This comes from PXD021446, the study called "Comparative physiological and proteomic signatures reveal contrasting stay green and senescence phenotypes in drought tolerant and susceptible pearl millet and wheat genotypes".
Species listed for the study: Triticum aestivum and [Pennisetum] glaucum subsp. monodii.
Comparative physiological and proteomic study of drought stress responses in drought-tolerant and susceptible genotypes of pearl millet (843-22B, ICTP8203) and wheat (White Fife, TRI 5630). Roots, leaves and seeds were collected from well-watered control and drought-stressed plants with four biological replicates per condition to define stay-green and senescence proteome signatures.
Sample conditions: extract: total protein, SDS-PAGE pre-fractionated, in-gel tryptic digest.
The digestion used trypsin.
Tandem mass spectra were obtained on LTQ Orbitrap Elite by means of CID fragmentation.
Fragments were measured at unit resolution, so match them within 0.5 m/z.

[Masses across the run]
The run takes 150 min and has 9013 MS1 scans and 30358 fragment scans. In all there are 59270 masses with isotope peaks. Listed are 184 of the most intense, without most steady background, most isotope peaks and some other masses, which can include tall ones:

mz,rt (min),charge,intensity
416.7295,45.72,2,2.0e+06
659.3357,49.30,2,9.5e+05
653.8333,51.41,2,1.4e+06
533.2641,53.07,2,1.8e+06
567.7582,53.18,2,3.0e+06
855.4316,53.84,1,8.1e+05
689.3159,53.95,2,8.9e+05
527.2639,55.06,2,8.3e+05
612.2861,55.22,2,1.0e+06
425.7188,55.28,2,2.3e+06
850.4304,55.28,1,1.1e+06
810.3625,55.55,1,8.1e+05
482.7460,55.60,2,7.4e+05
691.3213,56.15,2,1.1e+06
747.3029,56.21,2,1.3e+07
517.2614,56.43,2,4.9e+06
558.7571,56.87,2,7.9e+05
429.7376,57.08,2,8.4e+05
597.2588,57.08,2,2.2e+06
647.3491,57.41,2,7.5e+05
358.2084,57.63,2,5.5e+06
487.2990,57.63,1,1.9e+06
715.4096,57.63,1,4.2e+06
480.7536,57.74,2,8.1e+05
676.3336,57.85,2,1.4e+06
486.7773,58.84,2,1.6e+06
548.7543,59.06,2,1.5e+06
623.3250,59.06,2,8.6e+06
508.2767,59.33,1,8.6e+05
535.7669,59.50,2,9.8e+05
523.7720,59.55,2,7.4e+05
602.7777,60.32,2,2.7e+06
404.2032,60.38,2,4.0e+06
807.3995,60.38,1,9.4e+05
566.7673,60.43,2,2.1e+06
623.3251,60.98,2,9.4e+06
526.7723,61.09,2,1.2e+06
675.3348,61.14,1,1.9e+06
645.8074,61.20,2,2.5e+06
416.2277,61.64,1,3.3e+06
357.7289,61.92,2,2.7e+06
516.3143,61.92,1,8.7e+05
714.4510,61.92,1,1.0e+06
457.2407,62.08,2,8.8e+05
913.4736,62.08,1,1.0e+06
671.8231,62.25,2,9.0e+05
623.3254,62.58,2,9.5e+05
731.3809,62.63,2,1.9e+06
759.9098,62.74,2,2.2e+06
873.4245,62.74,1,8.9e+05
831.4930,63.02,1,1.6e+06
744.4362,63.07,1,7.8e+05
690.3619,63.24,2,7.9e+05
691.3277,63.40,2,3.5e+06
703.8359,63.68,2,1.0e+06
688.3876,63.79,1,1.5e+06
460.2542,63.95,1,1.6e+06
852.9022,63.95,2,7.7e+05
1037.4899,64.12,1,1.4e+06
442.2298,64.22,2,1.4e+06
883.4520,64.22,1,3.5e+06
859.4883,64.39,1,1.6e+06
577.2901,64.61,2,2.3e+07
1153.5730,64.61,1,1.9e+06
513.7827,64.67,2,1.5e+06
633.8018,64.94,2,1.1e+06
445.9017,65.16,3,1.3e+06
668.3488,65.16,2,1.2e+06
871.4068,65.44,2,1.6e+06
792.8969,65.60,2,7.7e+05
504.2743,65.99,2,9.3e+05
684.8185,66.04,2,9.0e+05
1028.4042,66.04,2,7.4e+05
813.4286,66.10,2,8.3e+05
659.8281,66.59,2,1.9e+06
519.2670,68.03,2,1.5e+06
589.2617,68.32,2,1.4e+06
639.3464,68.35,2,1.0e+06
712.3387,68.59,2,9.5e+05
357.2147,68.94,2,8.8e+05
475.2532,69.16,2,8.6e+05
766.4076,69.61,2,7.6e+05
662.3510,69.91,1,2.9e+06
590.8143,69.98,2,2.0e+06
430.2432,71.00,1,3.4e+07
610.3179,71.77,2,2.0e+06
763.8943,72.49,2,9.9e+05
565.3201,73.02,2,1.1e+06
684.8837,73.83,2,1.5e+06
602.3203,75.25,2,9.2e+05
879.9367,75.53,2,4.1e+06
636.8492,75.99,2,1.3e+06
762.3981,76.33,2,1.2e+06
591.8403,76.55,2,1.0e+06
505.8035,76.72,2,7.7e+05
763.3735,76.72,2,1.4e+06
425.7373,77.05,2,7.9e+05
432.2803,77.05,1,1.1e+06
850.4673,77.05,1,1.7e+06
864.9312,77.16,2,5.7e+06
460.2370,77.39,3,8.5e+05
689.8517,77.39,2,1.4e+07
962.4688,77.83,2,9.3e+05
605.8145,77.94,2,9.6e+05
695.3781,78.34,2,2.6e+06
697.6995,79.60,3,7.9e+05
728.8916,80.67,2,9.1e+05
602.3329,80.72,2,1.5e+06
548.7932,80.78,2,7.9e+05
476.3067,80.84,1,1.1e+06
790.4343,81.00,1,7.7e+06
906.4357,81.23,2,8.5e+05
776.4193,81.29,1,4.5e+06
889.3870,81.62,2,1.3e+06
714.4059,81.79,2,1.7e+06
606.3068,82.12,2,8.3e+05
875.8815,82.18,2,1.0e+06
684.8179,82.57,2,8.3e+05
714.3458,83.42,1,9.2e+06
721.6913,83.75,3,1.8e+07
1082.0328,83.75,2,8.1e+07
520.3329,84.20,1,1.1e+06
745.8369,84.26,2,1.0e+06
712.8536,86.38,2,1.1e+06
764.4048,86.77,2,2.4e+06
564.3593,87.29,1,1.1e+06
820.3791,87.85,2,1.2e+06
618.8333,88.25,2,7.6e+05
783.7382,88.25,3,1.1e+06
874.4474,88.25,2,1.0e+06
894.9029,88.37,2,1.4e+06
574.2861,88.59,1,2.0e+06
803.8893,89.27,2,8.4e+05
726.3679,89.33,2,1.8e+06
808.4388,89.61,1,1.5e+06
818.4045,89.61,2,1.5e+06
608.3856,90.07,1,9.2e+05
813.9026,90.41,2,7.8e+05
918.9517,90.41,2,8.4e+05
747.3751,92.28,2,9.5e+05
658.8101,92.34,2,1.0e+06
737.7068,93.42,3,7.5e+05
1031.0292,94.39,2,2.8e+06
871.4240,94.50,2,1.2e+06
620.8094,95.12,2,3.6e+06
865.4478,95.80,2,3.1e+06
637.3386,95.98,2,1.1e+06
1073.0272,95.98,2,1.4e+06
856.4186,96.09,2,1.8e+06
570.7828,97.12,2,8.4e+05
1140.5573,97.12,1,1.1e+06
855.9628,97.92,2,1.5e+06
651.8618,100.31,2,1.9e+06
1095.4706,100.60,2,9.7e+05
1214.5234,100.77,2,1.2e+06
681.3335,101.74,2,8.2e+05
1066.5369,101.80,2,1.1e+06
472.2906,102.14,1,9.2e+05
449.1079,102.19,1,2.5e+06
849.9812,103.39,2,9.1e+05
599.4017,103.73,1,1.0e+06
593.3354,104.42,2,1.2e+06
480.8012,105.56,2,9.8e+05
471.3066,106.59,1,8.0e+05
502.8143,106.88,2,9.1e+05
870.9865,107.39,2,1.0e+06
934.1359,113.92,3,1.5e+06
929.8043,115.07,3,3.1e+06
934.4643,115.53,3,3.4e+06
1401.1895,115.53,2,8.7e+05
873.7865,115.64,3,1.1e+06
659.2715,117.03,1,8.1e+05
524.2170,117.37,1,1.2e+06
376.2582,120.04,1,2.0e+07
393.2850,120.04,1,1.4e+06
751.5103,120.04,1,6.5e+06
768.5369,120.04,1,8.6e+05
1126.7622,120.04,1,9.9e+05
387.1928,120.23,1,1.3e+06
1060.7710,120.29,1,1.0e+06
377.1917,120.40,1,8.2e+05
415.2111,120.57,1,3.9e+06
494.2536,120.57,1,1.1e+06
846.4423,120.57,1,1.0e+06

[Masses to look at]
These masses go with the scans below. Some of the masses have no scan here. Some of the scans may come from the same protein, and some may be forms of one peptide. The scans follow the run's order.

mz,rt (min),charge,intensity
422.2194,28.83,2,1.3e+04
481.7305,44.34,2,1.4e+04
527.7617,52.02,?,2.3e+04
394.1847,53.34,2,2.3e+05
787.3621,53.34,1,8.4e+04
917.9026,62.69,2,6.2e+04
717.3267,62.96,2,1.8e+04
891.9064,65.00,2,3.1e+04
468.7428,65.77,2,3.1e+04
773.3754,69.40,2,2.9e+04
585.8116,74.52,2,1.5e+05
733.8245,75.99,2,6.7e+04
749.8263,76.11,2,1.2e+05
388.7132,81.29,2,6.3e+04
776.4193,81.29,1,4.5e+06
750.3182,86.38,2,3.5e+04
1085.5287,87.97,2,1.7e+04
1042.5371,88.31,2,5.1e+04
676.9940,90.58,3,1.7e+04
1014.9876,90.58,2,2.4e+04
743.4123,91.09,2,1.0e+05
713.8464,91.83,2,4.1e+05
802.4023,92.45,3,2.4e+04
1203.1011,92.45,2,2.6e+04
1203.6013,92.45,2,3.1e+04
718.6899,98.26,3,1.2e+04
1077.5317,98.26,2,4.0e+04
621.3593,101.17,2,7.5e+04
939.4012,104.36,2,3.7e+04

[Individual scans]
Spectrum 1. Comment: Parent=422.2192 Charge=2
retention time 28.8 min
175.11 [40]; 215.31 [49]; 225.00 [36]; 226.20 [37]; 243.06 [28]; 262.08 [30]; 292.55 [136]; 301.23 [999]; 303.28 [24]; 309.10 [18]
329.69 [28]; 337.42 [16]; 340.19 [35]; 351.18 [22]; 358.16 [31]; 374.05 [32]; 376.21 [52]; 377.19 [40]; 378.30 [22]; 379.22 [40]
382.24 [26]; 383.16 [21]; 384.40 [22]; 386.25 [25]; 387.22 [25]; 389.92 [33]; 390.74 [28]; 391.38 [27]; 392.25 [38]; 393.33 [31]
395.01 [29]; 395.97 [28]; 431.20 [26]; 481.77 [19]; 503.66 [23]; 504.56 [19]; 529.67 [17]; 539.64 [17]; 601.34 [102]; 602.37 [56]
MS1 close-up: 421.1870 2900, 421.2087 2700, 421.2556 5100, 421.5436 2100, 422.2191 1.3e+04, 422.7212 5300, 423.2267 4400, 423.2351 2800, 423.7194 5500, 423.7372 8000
Peptide: ELPQNSR
Chance of being right: 0.95
Close rivals: -
Peak identities:
| m/z | ion |
|---|---|
| 175.11 | y1 |
| 262.08 | y2 |
| 376.21 | y3 |
| 601.34 | y5 |
| 301.23 | y5++ |
| 243.06 | b2 |
| 340.19 | b3 |
| 292.55 | y5-H2O++ or y5-NH3++ |

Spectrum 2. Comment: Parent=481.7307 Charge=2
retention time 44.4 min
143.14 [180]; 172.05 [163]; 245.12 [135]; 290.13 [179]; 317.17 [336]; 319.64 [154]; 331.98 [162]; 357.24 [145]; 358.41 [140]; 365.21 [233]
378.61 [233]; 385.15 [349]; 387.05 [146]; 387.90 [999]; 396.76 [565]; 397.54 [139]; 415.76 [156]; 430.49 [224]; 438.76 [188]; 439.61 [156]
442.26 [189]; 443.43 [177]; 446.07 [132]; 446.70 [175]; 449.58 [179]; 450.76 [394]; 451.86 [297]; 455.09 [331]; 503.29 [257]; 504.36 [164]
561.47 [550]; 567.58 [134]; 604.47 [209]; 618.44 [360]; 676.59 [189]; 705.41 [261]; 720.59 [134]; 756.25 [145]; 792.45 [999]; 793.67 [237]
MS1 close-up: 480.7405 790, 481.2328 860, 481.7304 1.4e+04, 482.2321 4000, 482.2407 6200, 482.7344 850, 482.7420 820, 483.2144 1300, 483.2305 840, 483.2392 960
Peptide: GLSSDDAAAR
Chance of being right: 0.99
Close rivals: -
Peak identities:
| m/z | ion |
|---|---|
| 317.17 | y3 |
| 503.29 | y5 |
| 618.44 | y6 |
| 705.41 | y7 |
| 792.45 | y8 |
| 396.76 | y8++ |
| 442.26 | b5-H2O |
| 143.14 | a2 |

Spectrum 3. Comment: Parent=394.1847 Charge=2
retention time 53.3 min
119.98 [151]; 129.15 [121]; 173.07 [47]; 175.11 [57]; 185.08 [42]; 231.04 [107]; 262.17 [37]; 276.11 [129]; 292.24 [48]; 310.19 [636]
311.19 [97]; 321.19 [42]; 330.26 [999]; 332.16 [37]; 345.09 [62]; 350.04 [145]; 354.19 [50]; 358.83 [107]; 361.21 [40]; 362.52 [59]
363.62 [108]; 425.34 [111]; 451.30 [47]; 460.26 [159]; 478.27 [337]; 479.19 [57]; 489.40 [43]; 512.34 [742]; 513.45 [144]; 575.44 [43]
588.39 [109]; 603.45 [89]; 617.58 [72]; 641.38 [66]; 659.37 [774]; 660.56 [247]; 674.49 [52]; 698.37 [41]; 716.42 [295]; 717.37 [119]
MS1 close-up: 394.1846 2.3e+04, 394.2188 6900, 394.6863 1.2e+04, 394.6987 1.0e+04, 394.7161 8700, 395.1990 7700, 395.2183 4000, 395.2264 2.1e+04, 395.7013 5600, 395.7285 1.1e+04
Peptide: AGFSDYK
Chance of being right: 0.99
Close rivals: -
Peak identities:
| m/z | ion |
|---|---|
| 310.19 | y2 |
| 425.34 | y3 |
| 512.34 | y4 |
| 659.37 | y5 |
| 330.26 | y5++ |
| 716.42 | y6 |
| 358.83 | y6++ |
| 129.15 | b2 |
| 276.11 | b3 |
| 478.27 | b5 |
| 292.24 | y2-H2O |
| 698.37 | y6-H2O |
| 460.26 | b5-H2O |
| 479.19 | b5 M+1 |
| 513.45 | y4 M+1 |
| 660.56 | y5 M+1 |
| 717.37 | y6 M+1 |

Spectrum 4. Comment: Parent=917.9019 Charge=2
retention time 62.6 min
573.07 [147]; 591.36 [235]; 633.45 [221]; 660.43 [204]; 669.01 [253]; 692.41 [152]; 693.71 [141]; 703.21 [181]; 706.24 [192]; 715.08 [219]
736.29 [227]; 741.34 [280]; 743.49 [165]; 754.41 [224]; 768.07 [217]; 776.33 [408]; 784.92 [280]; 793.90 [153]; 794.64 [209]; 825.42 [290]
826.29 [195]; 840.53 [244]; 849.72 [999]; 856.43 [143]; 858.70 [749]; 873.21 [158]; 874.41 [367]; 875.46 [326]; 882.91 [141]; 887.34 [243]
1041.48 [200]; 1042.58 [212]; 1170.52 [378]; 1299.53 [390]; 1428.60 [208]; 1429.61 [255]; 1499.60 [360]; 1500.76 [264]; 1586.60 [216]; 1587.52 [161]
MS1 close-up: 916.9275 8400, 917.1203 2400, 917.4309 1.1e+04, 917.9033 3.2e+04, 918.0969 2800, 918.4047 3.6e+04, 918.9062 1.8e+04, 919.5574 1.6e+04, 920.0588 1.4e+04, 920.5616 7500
Peptide: YPAHTALATDEEEASET
Chance of being right: 0.99
Close rivals: -
Peak identities:
| m/z | ion |
|---|---|
| 754.41 | b7 |
| 825.42 | b8 |
| 1041.48 | b10 |
| 1170.52 | b11 |
| 1299.53 | b12 |
| 1428.60 | b13 |
| 1499.60 | b14 |
| 1586.60 | b15 |
| 793.90 | b15++ |
| 743.49 | y14-H2O++ |
| 736.29 | b7-H2O |
| 826.29 | b8 M+1 |
| 1500.76 | b14 M+1 |
| 1587.52 | b15 M+1 |

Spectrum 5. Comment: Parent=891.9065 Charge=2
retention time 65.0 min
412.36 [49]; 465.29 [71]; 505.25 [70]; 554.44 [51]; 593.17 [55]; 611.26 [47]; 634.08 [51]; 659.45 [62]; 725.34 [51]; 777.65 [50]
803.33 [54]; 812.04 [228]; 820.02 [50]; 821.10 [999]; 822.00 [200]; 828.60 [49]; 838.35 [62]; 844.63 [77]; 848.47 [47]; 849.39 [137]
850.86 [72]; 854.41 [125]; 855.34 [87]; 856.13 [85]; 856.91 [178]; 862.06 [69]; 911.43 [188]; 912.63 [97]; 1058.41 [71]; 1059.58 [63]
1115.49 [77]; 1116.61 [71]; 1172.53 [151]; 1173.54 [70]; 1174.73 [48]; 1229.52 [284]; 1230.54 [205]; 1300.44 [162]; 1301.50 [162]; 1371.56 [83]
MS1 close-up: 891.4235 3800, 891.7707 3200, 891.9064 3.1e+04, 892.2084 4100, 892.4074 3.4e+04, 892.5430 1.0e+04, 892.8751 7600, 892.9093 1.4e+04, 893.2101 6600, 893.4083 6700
Peptide: AAPATAAGGGFGGYESAGDR
Chance of being right: 0.99
Close rivals: -
Peak identities:
| m/z | ion |
|---|---|
| 505.25 | y5 |
| 854.41 | y8 |
| 911.43 | y9 |
| 1058.41 | y10 |
| 1115.49 | y11 |
| 1172.53 | y12 |
| 1229.52 | y13 |
| 1300.44 | y14 |
| 1371.56 | y15 |
| 821.10 | y18++ |
| 412.36 | b5 |
| 554.44 | b7 |
| 611.26 | b8 |
| 725.34 | b10 |
| 812.04 | y18-H2O++ |
| 465.29 | b6-H2O |
| 593.17 | b8-H2O |
| 855.34 | y8 M+1 |
| 912.63 | y9 M+1 |
| 1173.54 | y12 M+1 |
| 1230.54 | y13 M+1 |
| 1301.50 | y14 M+1 |

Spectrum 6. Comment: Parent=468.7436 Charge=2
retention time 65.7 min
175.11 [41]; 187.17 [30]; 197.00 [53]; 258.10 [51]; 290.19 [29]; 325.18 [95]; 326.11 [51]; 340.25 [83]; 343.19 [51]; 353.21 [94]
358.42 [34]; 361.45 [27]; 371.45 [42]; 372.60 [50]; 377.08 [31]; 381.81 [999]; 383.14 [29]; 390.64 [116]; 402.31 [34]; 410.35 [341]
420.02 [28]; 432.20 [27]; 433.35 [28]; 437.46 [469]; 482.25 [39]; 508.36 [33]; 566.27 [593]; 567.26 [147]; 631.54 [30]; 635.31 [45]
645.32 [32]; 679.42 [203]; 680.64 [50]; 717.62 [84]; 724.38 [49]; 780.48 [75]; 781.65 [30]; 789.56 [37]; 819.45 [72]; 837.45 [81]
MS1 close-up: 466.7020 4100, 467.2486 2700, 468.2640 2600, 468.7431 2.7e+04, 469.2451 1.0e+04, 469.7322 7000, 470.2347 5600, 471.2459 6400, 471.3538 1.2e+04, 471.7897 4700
Peptide: VGTLEFDR
Chance of being right: 0.99
Close rivals: -
Peak identities:
| m/z | ion |
|---|---|
| 175.11 | y1 |
| 290.19 | y2 |
| 437.46 | y3 |
| 566.27 | y4 |
| 679.42 | y5 |
| 340.25 | y5++ |
| 780.48 | y6 |
| 390.64 | y6++ |
| 837.45 | y7 |
| 258.10 | b3 |
| 381.81 | y6-H2O++ |
| 819.45 | y7-H2O |
| 410.35 | y7-H2O++ |
| 353.21 | b4-H2O |
| 482.25 | b5-H2O |
| 567.26 | y4 M+1 |
| 781.65 | y6 M+1 |

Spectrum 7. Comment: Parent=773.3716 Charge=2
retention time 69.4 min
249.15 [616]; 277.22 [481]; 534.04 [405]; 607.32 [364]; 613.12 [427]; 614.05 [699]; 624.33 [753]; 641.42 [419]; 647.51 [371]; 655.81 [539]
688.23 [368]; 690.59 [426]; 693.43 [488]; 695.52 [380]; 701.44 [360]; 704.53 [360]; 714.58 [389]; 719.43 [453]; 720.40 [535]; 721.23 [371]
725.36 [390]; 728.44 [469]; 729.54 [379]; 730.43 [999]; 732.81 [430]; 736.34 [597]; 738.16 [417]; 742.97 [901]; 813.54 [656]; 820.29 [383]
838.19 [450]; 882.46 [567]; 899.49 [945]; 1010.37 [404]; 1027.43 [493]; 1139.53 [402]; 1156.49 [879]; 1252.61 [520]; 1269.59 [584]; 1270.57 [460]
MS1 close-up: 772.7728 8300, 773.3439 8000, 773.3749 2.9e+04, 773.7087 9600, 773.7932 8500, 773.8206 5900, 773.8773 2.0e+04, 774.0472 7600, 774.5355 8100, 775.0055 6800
Peptide: IYIEQYEK[+43.0058]DSSK
Chance of being right: 0.85
Close rivals: IYIEQYEKDSSK[+43.0058] (confidence 0.05)
Peak identities for the leading candidate:
| m/z | ion |
|---|---|
| 607.32 | y5 |
| 736.34 | y6 |
| 899.49 | y7 |
| 1027.43 | y8 |
| 1156.49 | y9 |
| 1269.59 | y10 |
| 277.22 | b2 |
| 249.15 | a2 |
| 1270.57 | y10 M+1 |

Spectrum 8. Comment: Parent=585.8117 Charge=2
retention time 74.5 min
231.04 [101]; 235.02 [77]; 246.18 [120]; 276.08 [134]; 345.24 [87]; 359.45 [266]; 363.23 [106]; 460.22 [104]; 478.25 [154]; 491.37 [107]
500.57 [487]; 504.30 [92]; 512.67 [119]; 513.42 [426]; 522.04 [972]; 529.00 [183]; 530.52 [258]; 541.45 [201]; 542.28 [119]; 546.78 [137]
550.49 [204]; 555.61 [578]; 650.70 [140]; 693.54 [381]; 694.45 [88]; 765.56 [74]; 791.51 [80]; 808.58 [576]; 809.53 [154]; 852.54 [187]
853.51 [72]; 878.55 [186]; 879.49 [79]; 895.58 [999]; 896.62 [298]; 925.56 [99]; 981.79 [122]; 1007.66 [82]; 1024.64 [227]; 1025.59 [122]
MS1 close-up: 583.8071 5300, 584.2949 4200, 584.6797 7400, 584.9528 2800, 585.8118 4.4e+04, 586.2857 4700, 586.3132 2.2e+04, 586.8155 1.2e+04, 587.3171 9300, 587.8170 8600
Compared with scan 3, this peptide measures about 383.25 Da heavier. The peaks in common include that scan's b5. Moved by the same mass, divided by the ion's charge: scan 3's y2 to 693.54 (y5 here), y3 to 808.58 (y6 here), y4 to 895.58 (y7 here), y5++ to 522.04 (y8++ here), y6++ to 550.49 (y9++ here).
Peptide: AGFSDYK[+43.0058]IVK
Chance of being right: 0.75
Close rivals: AGFSDYK[+43.0058]LVK (confidence 0.15)
Peak identities for the leading candidate:
| m/z | ion |
|---|---|
| 246.18 | y2 |
| 359.45 | y3 |
| 530.52 | y4 |
| 693.54 | y5 |
| 808.58 | y6 |
| 895.58 | y7 |
| 522.04 | y8++ |
| 550.49 | y9++ |
| 363.23 | b4 |
| 478.25 | b5 |
| 925.56 | b8 |
| 1024.64 | b9 |
| 791.51 | y6-NH3 |
| 878.55 | y7-NH3 |
| 345.24 | b4-H2O |
| 460.22 | b5-H2O |
| 1007.66 | b9-NH3 |
| 694.45 | y5 M+1 |
| 809.53 | y6 M+1 |
| 879.49 | y7-NH3 M+1 |
| 896.62 | y7 M+1 |

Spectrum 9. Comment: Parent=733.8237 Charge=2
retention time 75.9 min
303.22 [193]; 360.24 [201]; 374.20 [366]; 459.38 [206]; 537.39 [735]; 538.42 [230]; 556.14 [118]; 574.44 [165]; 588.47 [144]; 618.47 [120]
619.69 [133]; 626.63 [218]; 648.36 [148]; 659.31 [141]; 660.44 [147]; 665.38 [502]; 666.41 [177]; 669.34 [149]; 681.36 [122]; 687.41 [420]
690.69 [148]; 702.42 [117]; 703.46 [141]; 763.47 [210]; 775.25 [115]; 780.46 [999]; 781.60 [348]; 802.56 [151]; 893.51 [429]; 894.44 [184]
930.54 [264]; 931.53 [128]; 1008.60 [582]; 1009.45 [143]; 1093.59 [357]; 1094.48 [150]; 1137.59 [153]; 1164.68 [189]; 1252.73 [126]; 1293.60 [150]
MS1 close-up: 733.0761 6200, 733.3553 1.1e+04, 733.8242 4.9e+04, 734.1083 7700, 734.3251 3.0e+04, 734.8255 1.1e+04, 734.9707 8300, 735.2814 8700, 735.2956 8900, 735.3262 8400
Peptide: DVDEDLDQYAQR
Chance of being right: 0.99
Close rivals: -
Peak identities:
| m/z | ion |
|---|---|
| 303.22 | y2 |
| 374.20 | y3 |
| 537.39 | y4 |
| 665.38 | y5 |
| 780.46 | y6 |
| 893.51 | y7 |
| 1008.60 | y8 |
| 1137.59 | y9 |
| 1252.73 | y10 |
| 459.38 | b4 |
| 574.44 | b5 |
| 687.41 | b6 |
| 802.56 | b7 |
| 930.54 | b8 |
| 1093.59 | b9 |
| 1164.68 | b10 |
| 648.36 | y5-NH3 |
| 763.47 | y6-NH3 |
| 556.14 | b5-H2O |
| 669.34 | b6-H2O |
| 538.42 | y4 M+1 |
| 666.41 | y5 M+1 |
| 781.60 | y6 M+1 |
| 894.44 | y7 M+1 |
| 931.53 | b8 M+1 |
| 1009.45 | y8 M+1 |
| 1094.48 | b9 M+1 |

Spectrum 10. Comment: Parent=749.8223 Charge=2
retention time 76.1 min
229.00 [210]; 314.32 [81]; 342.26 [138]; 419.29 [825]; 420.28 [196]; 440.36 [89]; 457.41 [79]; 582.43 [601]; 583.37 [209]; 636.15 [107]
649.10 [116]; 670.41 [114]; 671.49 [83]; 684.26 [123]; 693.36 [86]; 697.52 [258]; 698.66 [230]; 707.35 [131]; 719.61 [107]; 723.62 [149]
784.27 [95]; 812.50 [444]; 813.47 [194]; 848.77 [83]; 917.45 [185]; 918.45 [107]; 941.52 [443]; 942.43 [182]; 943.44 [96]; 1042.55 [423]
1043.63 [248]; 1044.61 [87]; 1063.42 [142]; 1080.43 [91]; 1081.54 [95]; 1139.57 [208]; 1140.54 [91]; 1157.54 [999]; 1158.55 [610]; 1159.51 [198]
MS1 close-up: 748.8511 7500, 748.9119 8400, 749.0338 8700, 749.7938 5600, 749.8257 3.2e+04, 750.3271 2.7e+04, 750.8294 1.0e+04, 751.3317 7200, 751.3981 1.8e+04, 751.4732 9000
Peptide: NGGIDTEDDYPFR
Chance of being right: 0.90
Close rivals: -
Peak identities:
| m/z | ion |
|---|---|
| 419.29 | y3 |
| 582.43 | y4 |
| 697.52 | y5 |
| 812.50 | y6 |
| 941.52 | y7 |
| 1042.55 | y8 |
| 1157.54 | y9 |
| 636.15 | y10++ |
| 342.26 | b4 |
| 457.41 | b5 |
| 917.45 | b9 |
| 1080.43 | b10 |
| 1139.57 | y9-H2O |
| 440.36 | b5-NH3 |
| 670.41 | b7-NH3 |
| 1063.42 | b10-NH3 |
| 314.32 | a4 |
| 420.28 | y3 M+1 |
| 583.37 | y4 M+1 |
| 813.47 | y6 M+1 |
| 918.45 | b9 M+1 |
| 942.43 | y7 M+1 |
| 1043.63 | y8 M+1 |
| 1158.55 | y9 M+1 |

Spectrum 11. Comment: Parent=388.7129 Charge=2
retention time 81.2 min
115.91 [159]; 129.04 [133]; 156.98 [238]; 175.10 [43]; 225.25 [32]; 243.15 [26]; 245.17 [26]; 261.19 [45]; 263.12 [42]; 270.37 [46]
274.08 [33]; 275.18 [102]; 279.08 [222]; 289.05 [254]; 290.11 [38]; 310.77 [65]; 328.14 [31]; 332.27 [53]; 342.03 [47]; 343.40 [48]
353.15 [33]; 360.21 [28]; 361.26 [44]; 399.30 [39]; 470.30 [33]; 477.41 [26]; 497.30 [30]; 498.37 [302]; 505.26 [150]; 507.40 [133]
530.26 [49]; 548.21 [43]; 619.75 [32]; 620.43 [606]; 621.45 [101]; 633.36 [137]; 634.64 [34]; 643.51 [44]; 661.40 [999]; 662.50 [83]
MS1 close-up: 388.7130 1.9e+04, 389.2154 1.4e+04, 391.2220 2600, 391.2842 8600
Peptide: GVIEVYP
Chance of being right: 0.99
Close rivals: -
Peak identities:
| m/z | ion |
|---|---|
| 115.91 | y1 |
| 279.08 | y2 |
| 507.40 | y4 |
| 620.43 | y5 |
| 156.98 | b2 |
| 270.37 | b3 |
| 399.30 | b4 |
| 498.37 | b5 |
| 661.40 | b6 |
| 261.19 | y2-H2O |
| 360.21 | y3-H2O |
| 643.51 | b6-H2O |
| 129.04 | a2 |
| 633.36 | a6 |
| 621.45 | y5 M+1 |
| 662.50 | b6 M+1 |

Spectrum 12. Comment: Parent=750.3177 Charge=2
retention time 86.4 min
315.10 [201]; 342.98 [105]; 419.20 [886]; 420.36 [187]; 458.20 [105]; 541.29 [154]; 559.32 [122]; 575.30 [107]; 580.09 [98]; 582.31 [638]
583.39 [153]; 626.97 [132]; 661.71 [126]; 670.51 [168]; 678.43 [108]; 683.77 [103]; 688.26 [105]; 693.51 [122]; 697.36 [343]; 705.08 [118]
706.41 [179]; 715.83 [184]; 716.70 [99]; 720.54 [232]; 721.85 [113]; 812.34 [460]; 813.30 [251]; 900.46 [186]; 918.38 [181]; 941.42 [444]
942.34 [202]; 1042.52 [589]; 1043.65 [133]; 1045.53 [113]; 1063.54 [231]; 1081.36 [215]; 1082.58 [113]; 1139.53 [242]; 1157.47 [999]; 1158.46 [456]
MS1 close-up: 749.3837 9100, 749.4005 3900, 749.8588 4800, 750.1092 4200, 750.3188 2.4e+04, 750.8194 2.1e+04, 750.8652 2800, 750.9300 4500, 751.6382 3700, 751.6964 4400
Against scan 10, the neutral mass is about 0.99 Da heavier. Shared peaks include that scan's y3, y4, y5, y6, y7, y8 and y9.
Peptide: N[+0.9840]GGIDTEDDYPFR
Chance of being right: 0.95
Close rivals: -
Peak identities:
| m/z | ion |
|---|---|
| 419.20 | y3 |
| 582.31 | y4 |
| 697.36 | y5 |
| 812.34 | y6 |
| 941.42 | y7 |
| 1042.52 | y8 |
| 1157.47 | y9 |
| 458.20 | b5 |
| 559.32 | b6 |
| 688.26 | b7 |
| 918.38 | b9 |
| 1081.36 | b10 |
| 626.97 | y10-H2O++ |
| 541.29 | b6-H2O |
| 315.10 | a4 |
| 420.36 | y3 M+1 |
| 583.39 | y4 M+1 |
| 813.30 | y6 M+1 |
| 942.34 | y7 M+1 |
| 1043.65 | y8 M+1 |
| 1158.46 | y9 M+1 |

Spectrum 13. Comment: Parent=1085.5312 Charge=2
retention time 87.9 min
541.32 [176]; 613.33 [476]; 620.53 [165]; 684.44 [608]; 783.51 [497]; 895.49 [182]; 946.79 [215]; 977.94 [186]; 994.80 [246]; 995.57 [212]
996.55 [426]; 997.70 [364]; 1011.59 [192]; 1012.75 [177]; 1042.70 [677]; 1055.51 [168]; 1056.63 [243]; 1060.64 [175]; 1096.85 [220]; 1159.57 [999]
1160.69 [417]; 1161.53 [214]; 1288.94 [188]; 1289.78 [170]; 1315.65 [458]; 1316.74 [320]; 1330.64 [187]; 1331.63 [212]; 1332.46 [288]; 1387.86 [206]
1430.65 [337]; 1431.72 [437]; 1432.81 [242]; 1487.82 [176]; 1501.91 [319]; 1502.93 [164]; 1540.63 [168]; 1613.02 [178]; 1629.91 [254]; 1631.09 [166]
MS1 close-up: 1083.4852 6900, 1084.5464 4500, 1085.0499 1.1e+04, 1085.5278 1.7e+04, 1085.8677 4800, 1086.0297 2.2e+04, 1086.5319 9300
Peptide: VIDNVQADGVVNYVAGDM[+15.9949]FK
Chance of being right: 0.99
Close rivals: -
Peak identities:
| m/z | ion |
|---|---|
| 613.33 | y5 |
| 684.44 | y6 |
| 783.51 | y7 |
| 946.79 | y8 |
| 1060.64 | y9 |
| 1159.57 | y10 |
| 1315.65 | y12 |
| 1430.65 | y13 |
| 1501.91 | y14 |
| 1629.91 | y15 |
| 541.32 | b5 |
| 1011.59 | b10 |
| 1387.86 | b13 |
| 895.49 | b9-NH3 |
| 1160.69 | y10 M+1 |
| 1316.74 | y12 M+1 |
| 1502.93 | y14 M+1 |
| 1631.09 | y15 M+1 |

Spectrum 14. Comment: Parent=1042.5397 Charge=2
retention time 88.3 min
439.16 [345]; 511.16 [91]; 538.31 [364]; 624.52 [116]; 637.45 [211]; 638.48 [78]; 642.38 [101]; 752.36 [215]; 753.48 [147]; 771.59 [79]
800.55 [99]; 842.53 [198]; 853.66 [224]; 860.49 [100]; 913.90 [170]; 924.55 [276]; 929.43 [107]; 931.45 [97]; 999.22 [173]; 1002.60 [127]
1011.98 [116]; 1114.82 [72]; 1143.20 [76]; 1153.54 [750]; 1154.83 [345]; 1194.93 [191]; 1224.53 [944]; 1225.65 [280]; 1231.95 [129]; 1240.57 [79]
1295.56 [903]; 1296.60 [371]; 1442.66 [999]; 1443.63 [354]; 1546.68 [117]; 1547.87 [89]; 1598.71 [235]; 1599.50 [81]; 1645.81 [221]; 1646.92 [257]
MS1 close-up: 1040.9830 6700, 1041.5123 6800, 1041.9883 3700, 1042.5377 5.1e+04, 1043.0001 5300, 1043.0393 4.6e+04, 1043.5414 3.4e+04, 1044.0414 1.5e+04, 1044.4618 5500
Peptide: LLATSGVFAADNATDVVTYR
Chance of being right: 0.99
Close rivals: -
Peak identities:
| m/z | ion |
|---|---|
| 439.16 | y3 |
| 538.31 | y4 |
| 637.45 | y5 |
| 752.36 | y6 |
| 924.55 | y8 |
| 1153.54 | y10 |
| 1224.53 | y11 |
| 1295.56 | y12 |
| 1442.66 | y13 |
| 1598.71 | y15 |
| 929.43 | y18++ |
| 642.38 | b7 |
| 860.49 | b9 |
| 931.45 | b10 |
| 1546.68 | b16 |
| 1645.81 | b17 |
| 842.53 | b9-H2O |
| 638.48 | y5 M+1 |
| 1225.65 | y11 M+1 |
| 1296.60 | y12 M+1 |
| 1443.63 | y13 M+1 |
| 1547.87 | b16 M+1 |
| 1646.92 | b17 M+1 |

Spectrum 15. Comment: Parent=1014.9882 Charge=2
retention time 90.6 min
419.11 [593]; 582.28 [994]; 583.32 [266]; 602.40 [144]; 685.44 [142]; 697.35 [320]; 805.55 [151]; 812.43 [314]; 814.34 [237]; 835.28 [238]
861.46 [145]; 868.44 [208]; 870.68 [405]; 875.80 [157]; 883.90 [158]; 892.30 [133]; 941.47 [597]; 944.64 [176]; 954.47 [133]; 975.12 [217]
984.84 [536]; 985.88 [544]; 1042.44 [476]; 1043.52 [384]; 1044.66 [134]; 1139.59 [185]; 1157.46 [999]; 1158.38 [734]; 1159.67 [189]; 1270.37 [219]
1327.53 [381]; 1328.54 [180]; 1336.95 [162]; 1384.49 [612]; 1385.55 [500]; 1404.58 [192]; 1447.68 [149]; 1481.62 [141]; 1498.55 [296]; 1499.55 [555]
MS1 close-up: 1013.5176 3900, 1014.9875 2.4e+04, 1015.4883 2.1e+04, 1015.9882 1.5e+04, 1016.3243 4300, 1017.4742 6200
Compared with scan 10, the neutral mass is about 530.33 Da heavier. The peaks in common include that scan's y3, y4, y5, y6, y7, y8 and y9. Moved by the same mass: that scan's b9 to 1447.68 (b13 here).
Peptide: FVIK[+43.0058]NGGIDTEDDYPFR
Chance of being right: 0.75
Close rivals: [+43.0058]-FVIKNGGIDTEDDYPFR (confidence 0.15)
Peak identities for the leading candidate:
| m/z | ion |
|---|---|
| 419.11 | y3 |
| 582.28 | y4 |
| 697.35 | y5 |
| 812.43 | y6 |
| 941.47 | y7 |
| 1042.44 | y8 |
| 1157.46 | y9 |
| 1270.37 | y10 |
| 1327.53 | y11 |
| 1384.49 | y12 |
| 1498.55 | y13 |
| 835.28 | y14++ |
| 892.30 | y15++ |
| 1447.68 | b13 |
| 1139.59 | y9-H2O |
| 1481.62 | y13-NH3 |
| 685.44 | b6-NH3 |
| 583.32 | y4 M+1 |
| 1043.52 | y8 M+1 |
| 1158.38 | y9 M+1 |
| 1328.54 | y11 M+1 |
| 1385.55 | y12 M+1 |

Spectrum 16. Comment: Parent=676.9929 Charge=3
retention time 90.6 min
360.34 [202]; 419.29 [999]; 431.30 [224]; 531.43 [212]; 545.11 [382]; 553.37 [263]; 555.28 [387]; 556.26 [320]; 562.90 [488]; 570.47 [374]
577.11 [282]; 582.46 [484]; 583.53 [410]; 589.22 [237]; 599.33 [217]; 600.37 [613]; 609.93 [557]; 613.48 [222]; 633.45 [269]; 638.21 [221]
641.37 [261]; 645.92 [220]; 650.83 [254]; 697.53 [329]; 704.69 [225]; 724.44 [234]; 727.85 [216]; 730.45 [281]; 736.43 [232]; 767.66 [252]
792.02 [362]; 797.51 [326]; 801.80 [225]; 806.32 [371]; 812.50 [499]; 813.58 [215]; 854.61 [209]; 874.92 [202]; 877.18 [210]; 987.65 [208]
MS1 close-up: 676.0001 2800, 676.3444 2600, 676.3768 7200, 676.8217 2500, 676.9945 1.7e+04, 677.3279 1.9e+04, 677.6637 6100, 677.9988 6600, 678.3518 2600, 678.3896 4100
Peptide: [+43.0058]-FVIKNGGIDTEDDYPFR
Chance of being right: 0.40
Close rivals: FVIK[+43.0058]NGGIDTEDDYPFR (confidence 0.35)
Peak identities for the leading candidate:
| m/z | ion |
|---|---|
| 419.29 | y3 |
| 582.46 | y4 |
| 697.53 | y5 |
| 812.50 | y6 |
| 531.43 | b4 |
| 987.65 | b9 |
| 545.11 | b10++ |
| 724.44 | b13++ |
| 806.32 | b14++ |
| 854.61 | b15++ or b8-H2O |
| 813.58 | y6 M+1 |

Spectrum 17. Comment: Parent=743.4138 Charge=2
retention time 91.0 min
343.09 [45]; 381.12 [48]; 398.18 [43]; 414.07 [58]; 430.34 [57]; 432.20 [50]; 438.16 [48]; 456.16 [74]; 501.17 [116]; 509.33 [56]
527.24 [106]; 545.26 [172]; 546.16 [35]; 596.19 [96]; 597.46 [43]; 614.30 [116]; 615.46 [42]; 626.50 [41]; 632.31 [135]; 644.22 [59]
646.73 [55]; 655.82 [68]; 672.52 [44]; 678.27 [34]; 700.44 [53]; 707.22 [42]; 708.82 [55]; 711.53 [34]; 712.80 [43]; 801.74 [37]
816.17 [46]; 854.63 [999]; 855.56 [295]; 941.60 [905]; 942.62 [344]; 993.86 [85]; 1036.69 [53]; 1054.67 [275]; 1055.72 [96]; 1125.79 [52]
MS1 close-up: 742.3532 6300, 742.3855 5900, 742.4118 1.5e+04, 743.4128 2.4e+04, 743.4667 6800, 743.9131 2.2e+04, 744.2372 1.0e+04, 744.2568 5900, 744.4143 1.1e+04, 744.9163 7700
Peptide: ASSDALSPLVDVALK
Chance of being right: 0.99
Close rivals: -
Peak identities:
| m/z | ion |
|---|---|
| 430.34 | y4 |
| 854.63 | y8 |
| 941.60 | y9 |
| 1054.67 | y10 |
| 1125.79 | y11 |
| 432.20 | b5 |
| 632.31 | b7 |
| 626.50 | y6-H2O |
| 1036.69 | y10-H2O |
| 343.09 | b4-H2O |
| 527.24 | b6-H2O |
| 614.30 | b7-H2O |
| 545.26 | b6 or y5 |
| 615.46 | b7-H2O M+1 |
| 855.56 | y8 M+1 |
| 942.62 | y9 M+1 |
| 1055.72 | y10 M+1 |

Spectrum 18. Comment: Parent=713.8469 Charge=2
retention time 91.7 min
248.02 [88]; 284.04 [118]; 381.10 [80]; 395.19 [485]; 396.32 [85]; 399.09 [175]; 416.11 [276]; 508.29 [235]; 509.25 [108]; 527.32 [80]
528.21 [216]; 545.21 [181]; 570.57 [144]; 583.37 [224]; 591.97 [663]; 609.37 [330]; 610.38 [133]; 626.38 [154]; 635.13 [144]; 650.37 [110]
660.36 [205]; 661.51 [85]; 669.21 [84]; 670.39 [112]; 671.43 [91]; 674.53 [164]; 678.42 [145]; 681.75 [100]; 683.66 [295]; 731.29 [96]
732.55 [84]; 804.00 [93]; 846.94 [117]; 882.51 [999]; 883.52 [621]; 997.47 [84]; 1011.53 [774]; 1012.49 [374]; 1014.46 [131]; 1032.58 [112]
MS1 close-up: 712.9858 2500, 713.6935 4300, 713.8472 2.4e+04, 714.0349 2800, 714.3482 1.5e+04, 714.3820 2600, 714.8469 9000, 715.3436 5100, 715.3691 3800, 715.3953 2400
Peptide: unassigned

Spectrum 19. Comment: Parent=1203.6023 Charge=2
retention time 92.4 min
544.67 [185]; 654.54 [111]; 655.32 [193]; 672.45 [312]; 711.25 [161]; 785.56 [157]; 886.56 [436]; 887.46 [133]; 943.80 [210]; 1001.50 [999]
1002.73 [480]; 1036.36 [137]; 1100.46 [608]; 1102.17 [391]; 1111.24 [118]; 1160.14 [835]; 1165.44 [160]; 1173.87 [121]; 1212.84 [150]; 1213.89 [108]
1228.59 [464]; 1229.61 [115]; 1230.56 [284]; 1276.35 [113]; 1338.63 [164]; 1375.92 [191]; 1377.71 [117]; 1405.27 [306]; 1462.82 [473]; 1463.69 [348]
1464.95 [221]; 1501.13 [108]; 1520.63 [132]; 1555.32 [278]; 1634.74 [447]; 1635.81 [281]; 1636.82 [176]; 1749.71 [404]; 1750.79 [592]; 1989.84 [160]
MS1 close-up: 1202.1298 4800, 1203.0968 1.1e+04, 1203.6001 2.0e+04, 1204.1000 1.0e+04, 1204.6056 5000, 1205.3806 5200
Peptide: IASGDLVDGDSFQVDTIQQLQR via the M+1 peak
Chance of being right: 0.99
Close rivals: -
Peak identities:
| m/z | ion |
|---|---|
| 672.45 | y5 |
| 785.56 | y6 |
| 886.56 | y7 |
| 1001.50 | y8 |
| 1100.46 | y9 |
| 1228.59 | y10 |
| 1375.92 | y11 |
| 1462.82 | y12 |
| 1634.74 | y14 |
| 1749.71 | y15 |
| 1111.24 | y20++ |
| 1989.84 | b19 |
| 654.54 | y5-H2O |
| 655.32 | y5-NH3 |
| 1102.17 | y20-H2O++ |
| 887.46 | y7 M+1 |
| 1229.61 | y10 M+1 |
| 1463.69 | y12 M+1 |
| 1635.81 | y14 M+1 |

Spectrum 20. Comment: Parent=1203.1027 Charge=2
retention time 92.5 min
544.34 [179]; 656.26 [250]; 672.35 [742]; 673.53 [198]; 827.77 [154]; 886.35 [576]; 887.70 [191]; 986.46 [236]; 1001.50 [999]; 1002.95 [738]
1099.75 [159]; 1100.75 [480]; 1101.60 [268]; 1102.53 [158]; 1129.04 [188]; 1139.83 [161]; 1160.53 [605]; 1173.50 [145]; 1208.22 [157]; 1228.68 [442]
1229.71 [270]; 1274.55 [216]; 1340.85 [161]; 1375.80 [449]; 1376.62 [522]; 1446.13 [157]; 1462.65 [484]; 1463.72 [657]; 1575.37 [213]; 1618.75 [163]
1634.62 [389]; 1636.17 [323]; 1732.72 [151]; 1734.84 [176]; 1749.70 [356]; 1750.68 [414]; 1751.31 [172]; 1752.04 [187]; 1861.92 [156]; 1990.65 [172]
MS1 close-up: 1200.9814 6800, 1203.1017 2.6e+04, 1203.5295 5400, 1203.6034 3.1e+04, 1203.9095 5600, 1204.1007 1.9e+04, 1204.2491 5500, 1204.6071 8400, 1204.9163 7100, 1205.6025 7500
Peptide: IASGDLVDGDSFQVDTIQQLQR
Chance of being right: 0.90
Close rivals: -
Peak identities:
| m/z | ion |
|---|---|
| 544.34 | y4 |
| 672.35 | y5 |
| 886.35 | y7 |
| 1001.50 | y8 |
| 1100.75 | y9 |
| 1228.68 | y10 |
| 1375.80 | y11 |
| 1462.65 | y12 |
| 1634.62 | y14 |
| 1749.70 | y15 |
| 656.26 | b7 |
| 1861.92 | b18 |
| 1732.72 | y15-NH3 |
| 673.53 | y5 M+1 |
| 1101.60 | y9 M+1 |
| 1229.71 | y10 M+1 |
| 1750.68 | y15 M+1 |

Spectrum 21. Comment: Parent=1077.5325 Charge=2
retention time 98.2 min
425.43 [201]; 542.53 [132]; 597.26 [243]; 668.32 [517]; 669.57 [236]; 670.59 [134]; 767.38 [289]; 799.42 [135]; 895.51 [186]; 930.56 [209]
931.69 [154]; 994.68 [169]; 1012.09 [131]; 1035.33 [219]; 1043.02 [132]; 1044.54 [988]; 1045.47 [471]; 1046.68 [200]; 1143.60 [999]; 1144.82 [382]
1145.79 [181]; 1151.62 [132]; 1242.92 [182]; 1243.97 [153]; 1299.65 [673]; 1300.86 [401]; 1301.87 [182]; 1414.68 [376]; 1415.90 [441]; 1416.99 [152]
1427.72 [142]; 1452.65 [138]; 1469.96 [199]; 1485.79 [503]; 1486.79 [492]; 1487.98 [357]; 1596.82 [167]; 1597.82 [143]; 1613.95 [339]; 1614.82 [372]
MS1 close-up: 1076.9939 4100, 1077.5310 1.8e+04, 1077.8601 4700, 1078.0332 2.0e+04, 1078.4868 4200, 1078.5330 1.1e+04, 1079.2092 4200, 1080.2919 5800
Relative to scan 13, this peptide measures about 16.00 Da lighter. Moved by the same mass: scan 13's y5 to 597.26, y6 to 668.32, y7 to 767.38, y8 to 930.56, y9 to 1044.54.
Peptide: VIDNVQADGVVNYVAGDMFK
Chance of being right: 0.99
Close rivals: -
Peak identities:
| m/z | ion |
|---|---|
| 597.26 | y5 |
| 668.32 | y6 |
| 767.38 | y7 |
| 930.56 | y8 |
| 1044.54 | y9 |
| 1143.60 | y10 |
| 1299.65 | y12 |
| 1414.68 | y13 |
| 1485.79 | y14 |
| 1613.95 | y15 |
| 669.57 | b6 |
| 1614.82 | b16 |
| 895.51 | b9-NH3 |
| 425.43 | y3 or b4-NH3 |
| 1596.82 | b16-H2O or y15-NH3 |
| 670.59 | b6 M+1 |
| 931.69 | y8 M+1 |
| 1045.47 | y9 M+1 |

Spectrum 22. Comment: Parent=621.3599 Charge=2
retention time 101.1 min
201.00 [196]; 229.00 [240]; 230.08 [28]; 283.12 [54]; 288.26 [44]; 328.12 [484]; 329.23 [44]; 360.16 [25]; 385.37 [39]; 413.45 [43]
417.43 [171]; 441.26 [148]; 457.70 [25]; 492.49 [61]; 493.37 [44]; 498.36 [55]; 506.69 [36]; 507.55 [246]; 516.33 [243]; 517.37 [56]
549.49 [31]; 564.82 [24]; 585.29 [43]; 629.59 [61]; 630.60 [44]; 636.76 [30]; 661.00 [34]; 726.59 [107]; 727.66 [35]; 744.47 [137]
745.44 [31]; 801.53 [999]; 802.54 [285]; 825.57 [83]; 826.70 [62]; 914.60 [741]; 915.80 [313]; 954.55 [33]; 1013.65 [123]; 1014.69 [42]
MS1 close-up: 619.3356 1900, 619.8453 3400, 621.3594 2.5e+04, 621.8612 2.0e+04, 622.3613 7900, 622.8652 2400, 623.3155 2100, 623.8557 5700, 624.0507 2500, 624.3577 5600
Peptide: DLVIGDIVELR
Chance of being right: 0.99
Close rivals: -
Peak identities:
| m/z | ion |
|---|---|
| 288.26 | y2 |
| 417.43 | y3 |
| 516.33 | y4 |
| 629.59 | y5 |
| 744.47 | y6 |
| 801.53 | y7 |
| 914.60 | y8 |
| 1013.65 | y9 |
| 507.55 | y9++ |
| 229.00 | b2 |
| 328.12 | b3 |
| 441.26 | b4 |
| 726.59 | b7 |
| 825.57 | b8 |
| 954.55 | b9 |
| 585.29 | a6 |
| 517.37 | y4 M+1 |
| 727.66 | b7 M+1 |
| 745.44 | y6 M+1 |
| 802.54 | y7 M+1 |
| 915.80 | y8 M+1 |
| 1014.69 | y9 M+1 |

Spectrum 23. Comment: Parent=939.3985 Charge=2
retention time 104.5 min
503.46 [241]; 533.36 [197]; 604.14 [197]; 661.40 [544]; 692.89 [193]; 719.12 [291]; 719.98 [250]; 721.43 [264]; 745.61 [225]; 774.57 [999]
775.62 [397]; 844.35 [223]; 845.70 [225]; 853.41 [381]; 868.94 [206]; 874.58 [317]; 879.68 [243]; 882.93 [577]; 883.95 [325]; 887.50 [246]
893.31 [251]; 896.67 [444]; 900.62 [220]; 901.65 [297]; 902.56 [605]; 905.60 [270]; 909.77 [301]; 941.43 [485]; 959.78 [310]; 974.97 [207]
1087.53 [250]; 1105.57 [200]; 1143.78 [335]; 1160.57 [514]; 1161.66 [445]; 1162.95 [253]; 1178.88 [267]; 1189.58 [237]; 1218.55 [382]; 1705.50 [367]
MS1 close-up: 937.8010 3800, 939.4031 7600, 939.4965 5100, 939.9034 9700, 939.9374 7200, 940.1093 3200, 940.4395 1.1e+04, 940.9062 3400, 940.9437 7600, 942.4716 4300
Peptide: TSNADPPEFGAAADGDADR via the M+1 peak
Chance of being right: 0.45
Close rivals: -
Peak identities:
| m/z | ion |
|---|---|
| 719.12 | y7 |
| 1087.53 | b11 |
| 844.35 | y9-NH3 |
| 941.43 | b9-H2O |
| 533.36 | y5 or y11++ |

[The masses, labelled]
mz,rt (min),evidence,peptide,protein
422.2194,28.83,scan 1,ELPQNSR,Histone-binding protein RBBP4-like N-terminal domain-containing protein (A0A3B6FNK4)
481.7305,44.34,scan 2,GLSSDDAAAR,P-type Ca(2+) transporter (A0A9R1G8H3)
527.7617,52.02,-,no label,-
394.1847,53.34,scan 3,AGFSDYK,O-methyltransferase domain-containing protein (A0A9R1GQ84)
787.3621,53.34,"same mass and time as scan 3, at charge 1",AGFSDYK,O-methyltransferase domain-containing protein (A0A9R1GQ84)
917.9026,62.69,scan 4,YPAHTALATDEEEASET,glycine--tRNA ligase (A0A9R1ETY1)
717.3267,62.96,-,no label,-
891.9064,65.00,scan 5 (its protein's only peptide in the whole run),AAPATAAGGGFGGYESAGDR,RHOMBOID-like protein (A0A3B6KM16) (rests on one peptide)
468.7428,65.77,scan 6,VGTLEFDR,P-type Ca(2+) transporter (A0A9R1G8H3)
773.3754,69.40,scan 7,IYIEQYEK[+43.0058]DSSK (site uncertain),"phosphoglucomutase (alpha-D-glucose-1,6-bisphosphate-dependent) (A0A3B6HW60)"
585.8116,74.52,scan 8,AGFSDYK[+43.0058]IVK (I or L uncertain),O-methyltransferase domain-containing protein (A0A9R1GQ84)
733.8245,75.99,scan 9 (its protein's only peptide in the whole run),DVDEDLDQYAQR,SUMO-activating enzyme subunit (A0A3B6AUN9) (rests on one peptide)
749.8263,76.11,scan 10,NGGIDTEDDYPFR,Uncharacterized protein (A0A9R1IS38)
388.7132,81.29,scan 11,GVIEVYP,O-methyltransferase domain-containing protein (A0A9R1GQ84)
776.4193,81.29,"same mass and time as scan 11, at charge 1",GVIEVYP,O-methyltransferase domain-containing protein (A0A9R1GQ84)
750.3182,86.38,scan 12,N[+0.9840]GGIDTEDDYPFR,Uncharacterized protein (A0A9R1IS38)
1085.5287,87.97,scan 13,VIDNVQADGVVNYVAGDM[+15.9949]FK,O-methyltransferase ZRP4 (A0A9R1GTK8)
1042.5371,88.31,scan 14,LLATSGVFAADNATDVVTYR,O-methyltransferase ZRP4 (A0A9R1GTK8)
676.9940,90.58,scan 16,[+43.0058]-FVIKNGGIDTEDDYPFR (only a guess),"Uncharacterized protein (A0A9R1IS38), if the peptide is right"
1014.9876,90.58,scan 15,FVIK[+43.0058]NGGIDTEDDYPFR (site uncertain),Uncharacterized protein (A0A9R1IS38)
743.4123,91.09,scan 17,ASSDALSPLVDVALK,"a variant or close relative of phosphoglucomutase (alpha-D-glucose-1,6-bisphosphate-dependent) (A0A3B6HW60)"
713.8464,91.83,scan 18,no label,-
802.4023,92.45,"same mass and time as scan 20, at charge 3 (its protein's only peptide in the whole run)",IASGDLVDGDSFQVDTIQQLQR,Lactation elevated protein 1 (A0A9R1DGQ8) (rests on one peptide)
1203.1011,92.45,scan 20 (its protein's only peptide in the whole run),IASGDLVDGDSFQVDTIQQLQR,Lactation elevated protein 1 (A0A9R1DGQ8) (rests on one peptide)
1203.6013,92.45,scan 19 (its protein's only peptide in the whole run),IASGDLVDGDSFQVDTIQQLQR via the M+1 peak,Lactation elevated protein 1 (A0A9R1DGQ8) (rests on one peptide)
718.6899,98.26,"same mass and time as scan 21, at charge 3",VIDNVQADGVVNYVAGDMFK,O-methyltransferase ZRP4 (A0A9R1GTK8)
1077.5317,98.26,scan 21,VIDNVQADGVVNYVAGDMFK,O-methyltransferase ZRP4 (A0A9R1GTK8)
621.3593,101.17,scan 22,DLVIGDIVELR,P-type Ca(2+) transporter (A0A9R1G8H3)
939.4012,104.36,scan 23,TSNADPPEFGAAADGDADR via the M+1 peak (only a guess),"phosphoglucomutase (alpha-D-glucose-1,6-bisphosphate-dependent) (A0A3B6HW60), if the peptide is right"

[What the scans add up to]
- Scans 2, 6 and 22: 3 peptides of P-type Ca(2+) transporter (CFC21_051829, A0A9R1G8H3, Triticum aestivum). These scans cover residues 48-57, 171-181 and 510-517 of its 1062 residues.
- Scans 3, 8 and 11: 3 peptides of O-methyltransferase domain-containing protein (CFC21_059472, A0A9R1GQ84, Triticum aestivum). These scans cover residues 339-348 and 354-360 of its 360 residues.
- Scans 7 and 17: 2 peptides of phosphoglucomutase (alpha-D-glucose-1,6-bisphosphate-dependent) (LOC123087100, A0A3B6HW60, Triticum aestivum) or of its close relatives. Scan 23 may belong here too.
- Scans 10, 12 and 15: 2 peptides of Uncharacterized protein (CFC21_008118, A0A9R1IS38, Triticum aestivum). These scans cover residues 213-229 of its 462 residues. Scan 16 may belong here too.
- Scans 13, 14 and 21: 2 peptides of O-methyltransferase ZRP4 (CFC21_060724, A0A9R1GTK8, Triticum aestivum). These scans cover residues 80-99 and 235-254 of its 363 residues.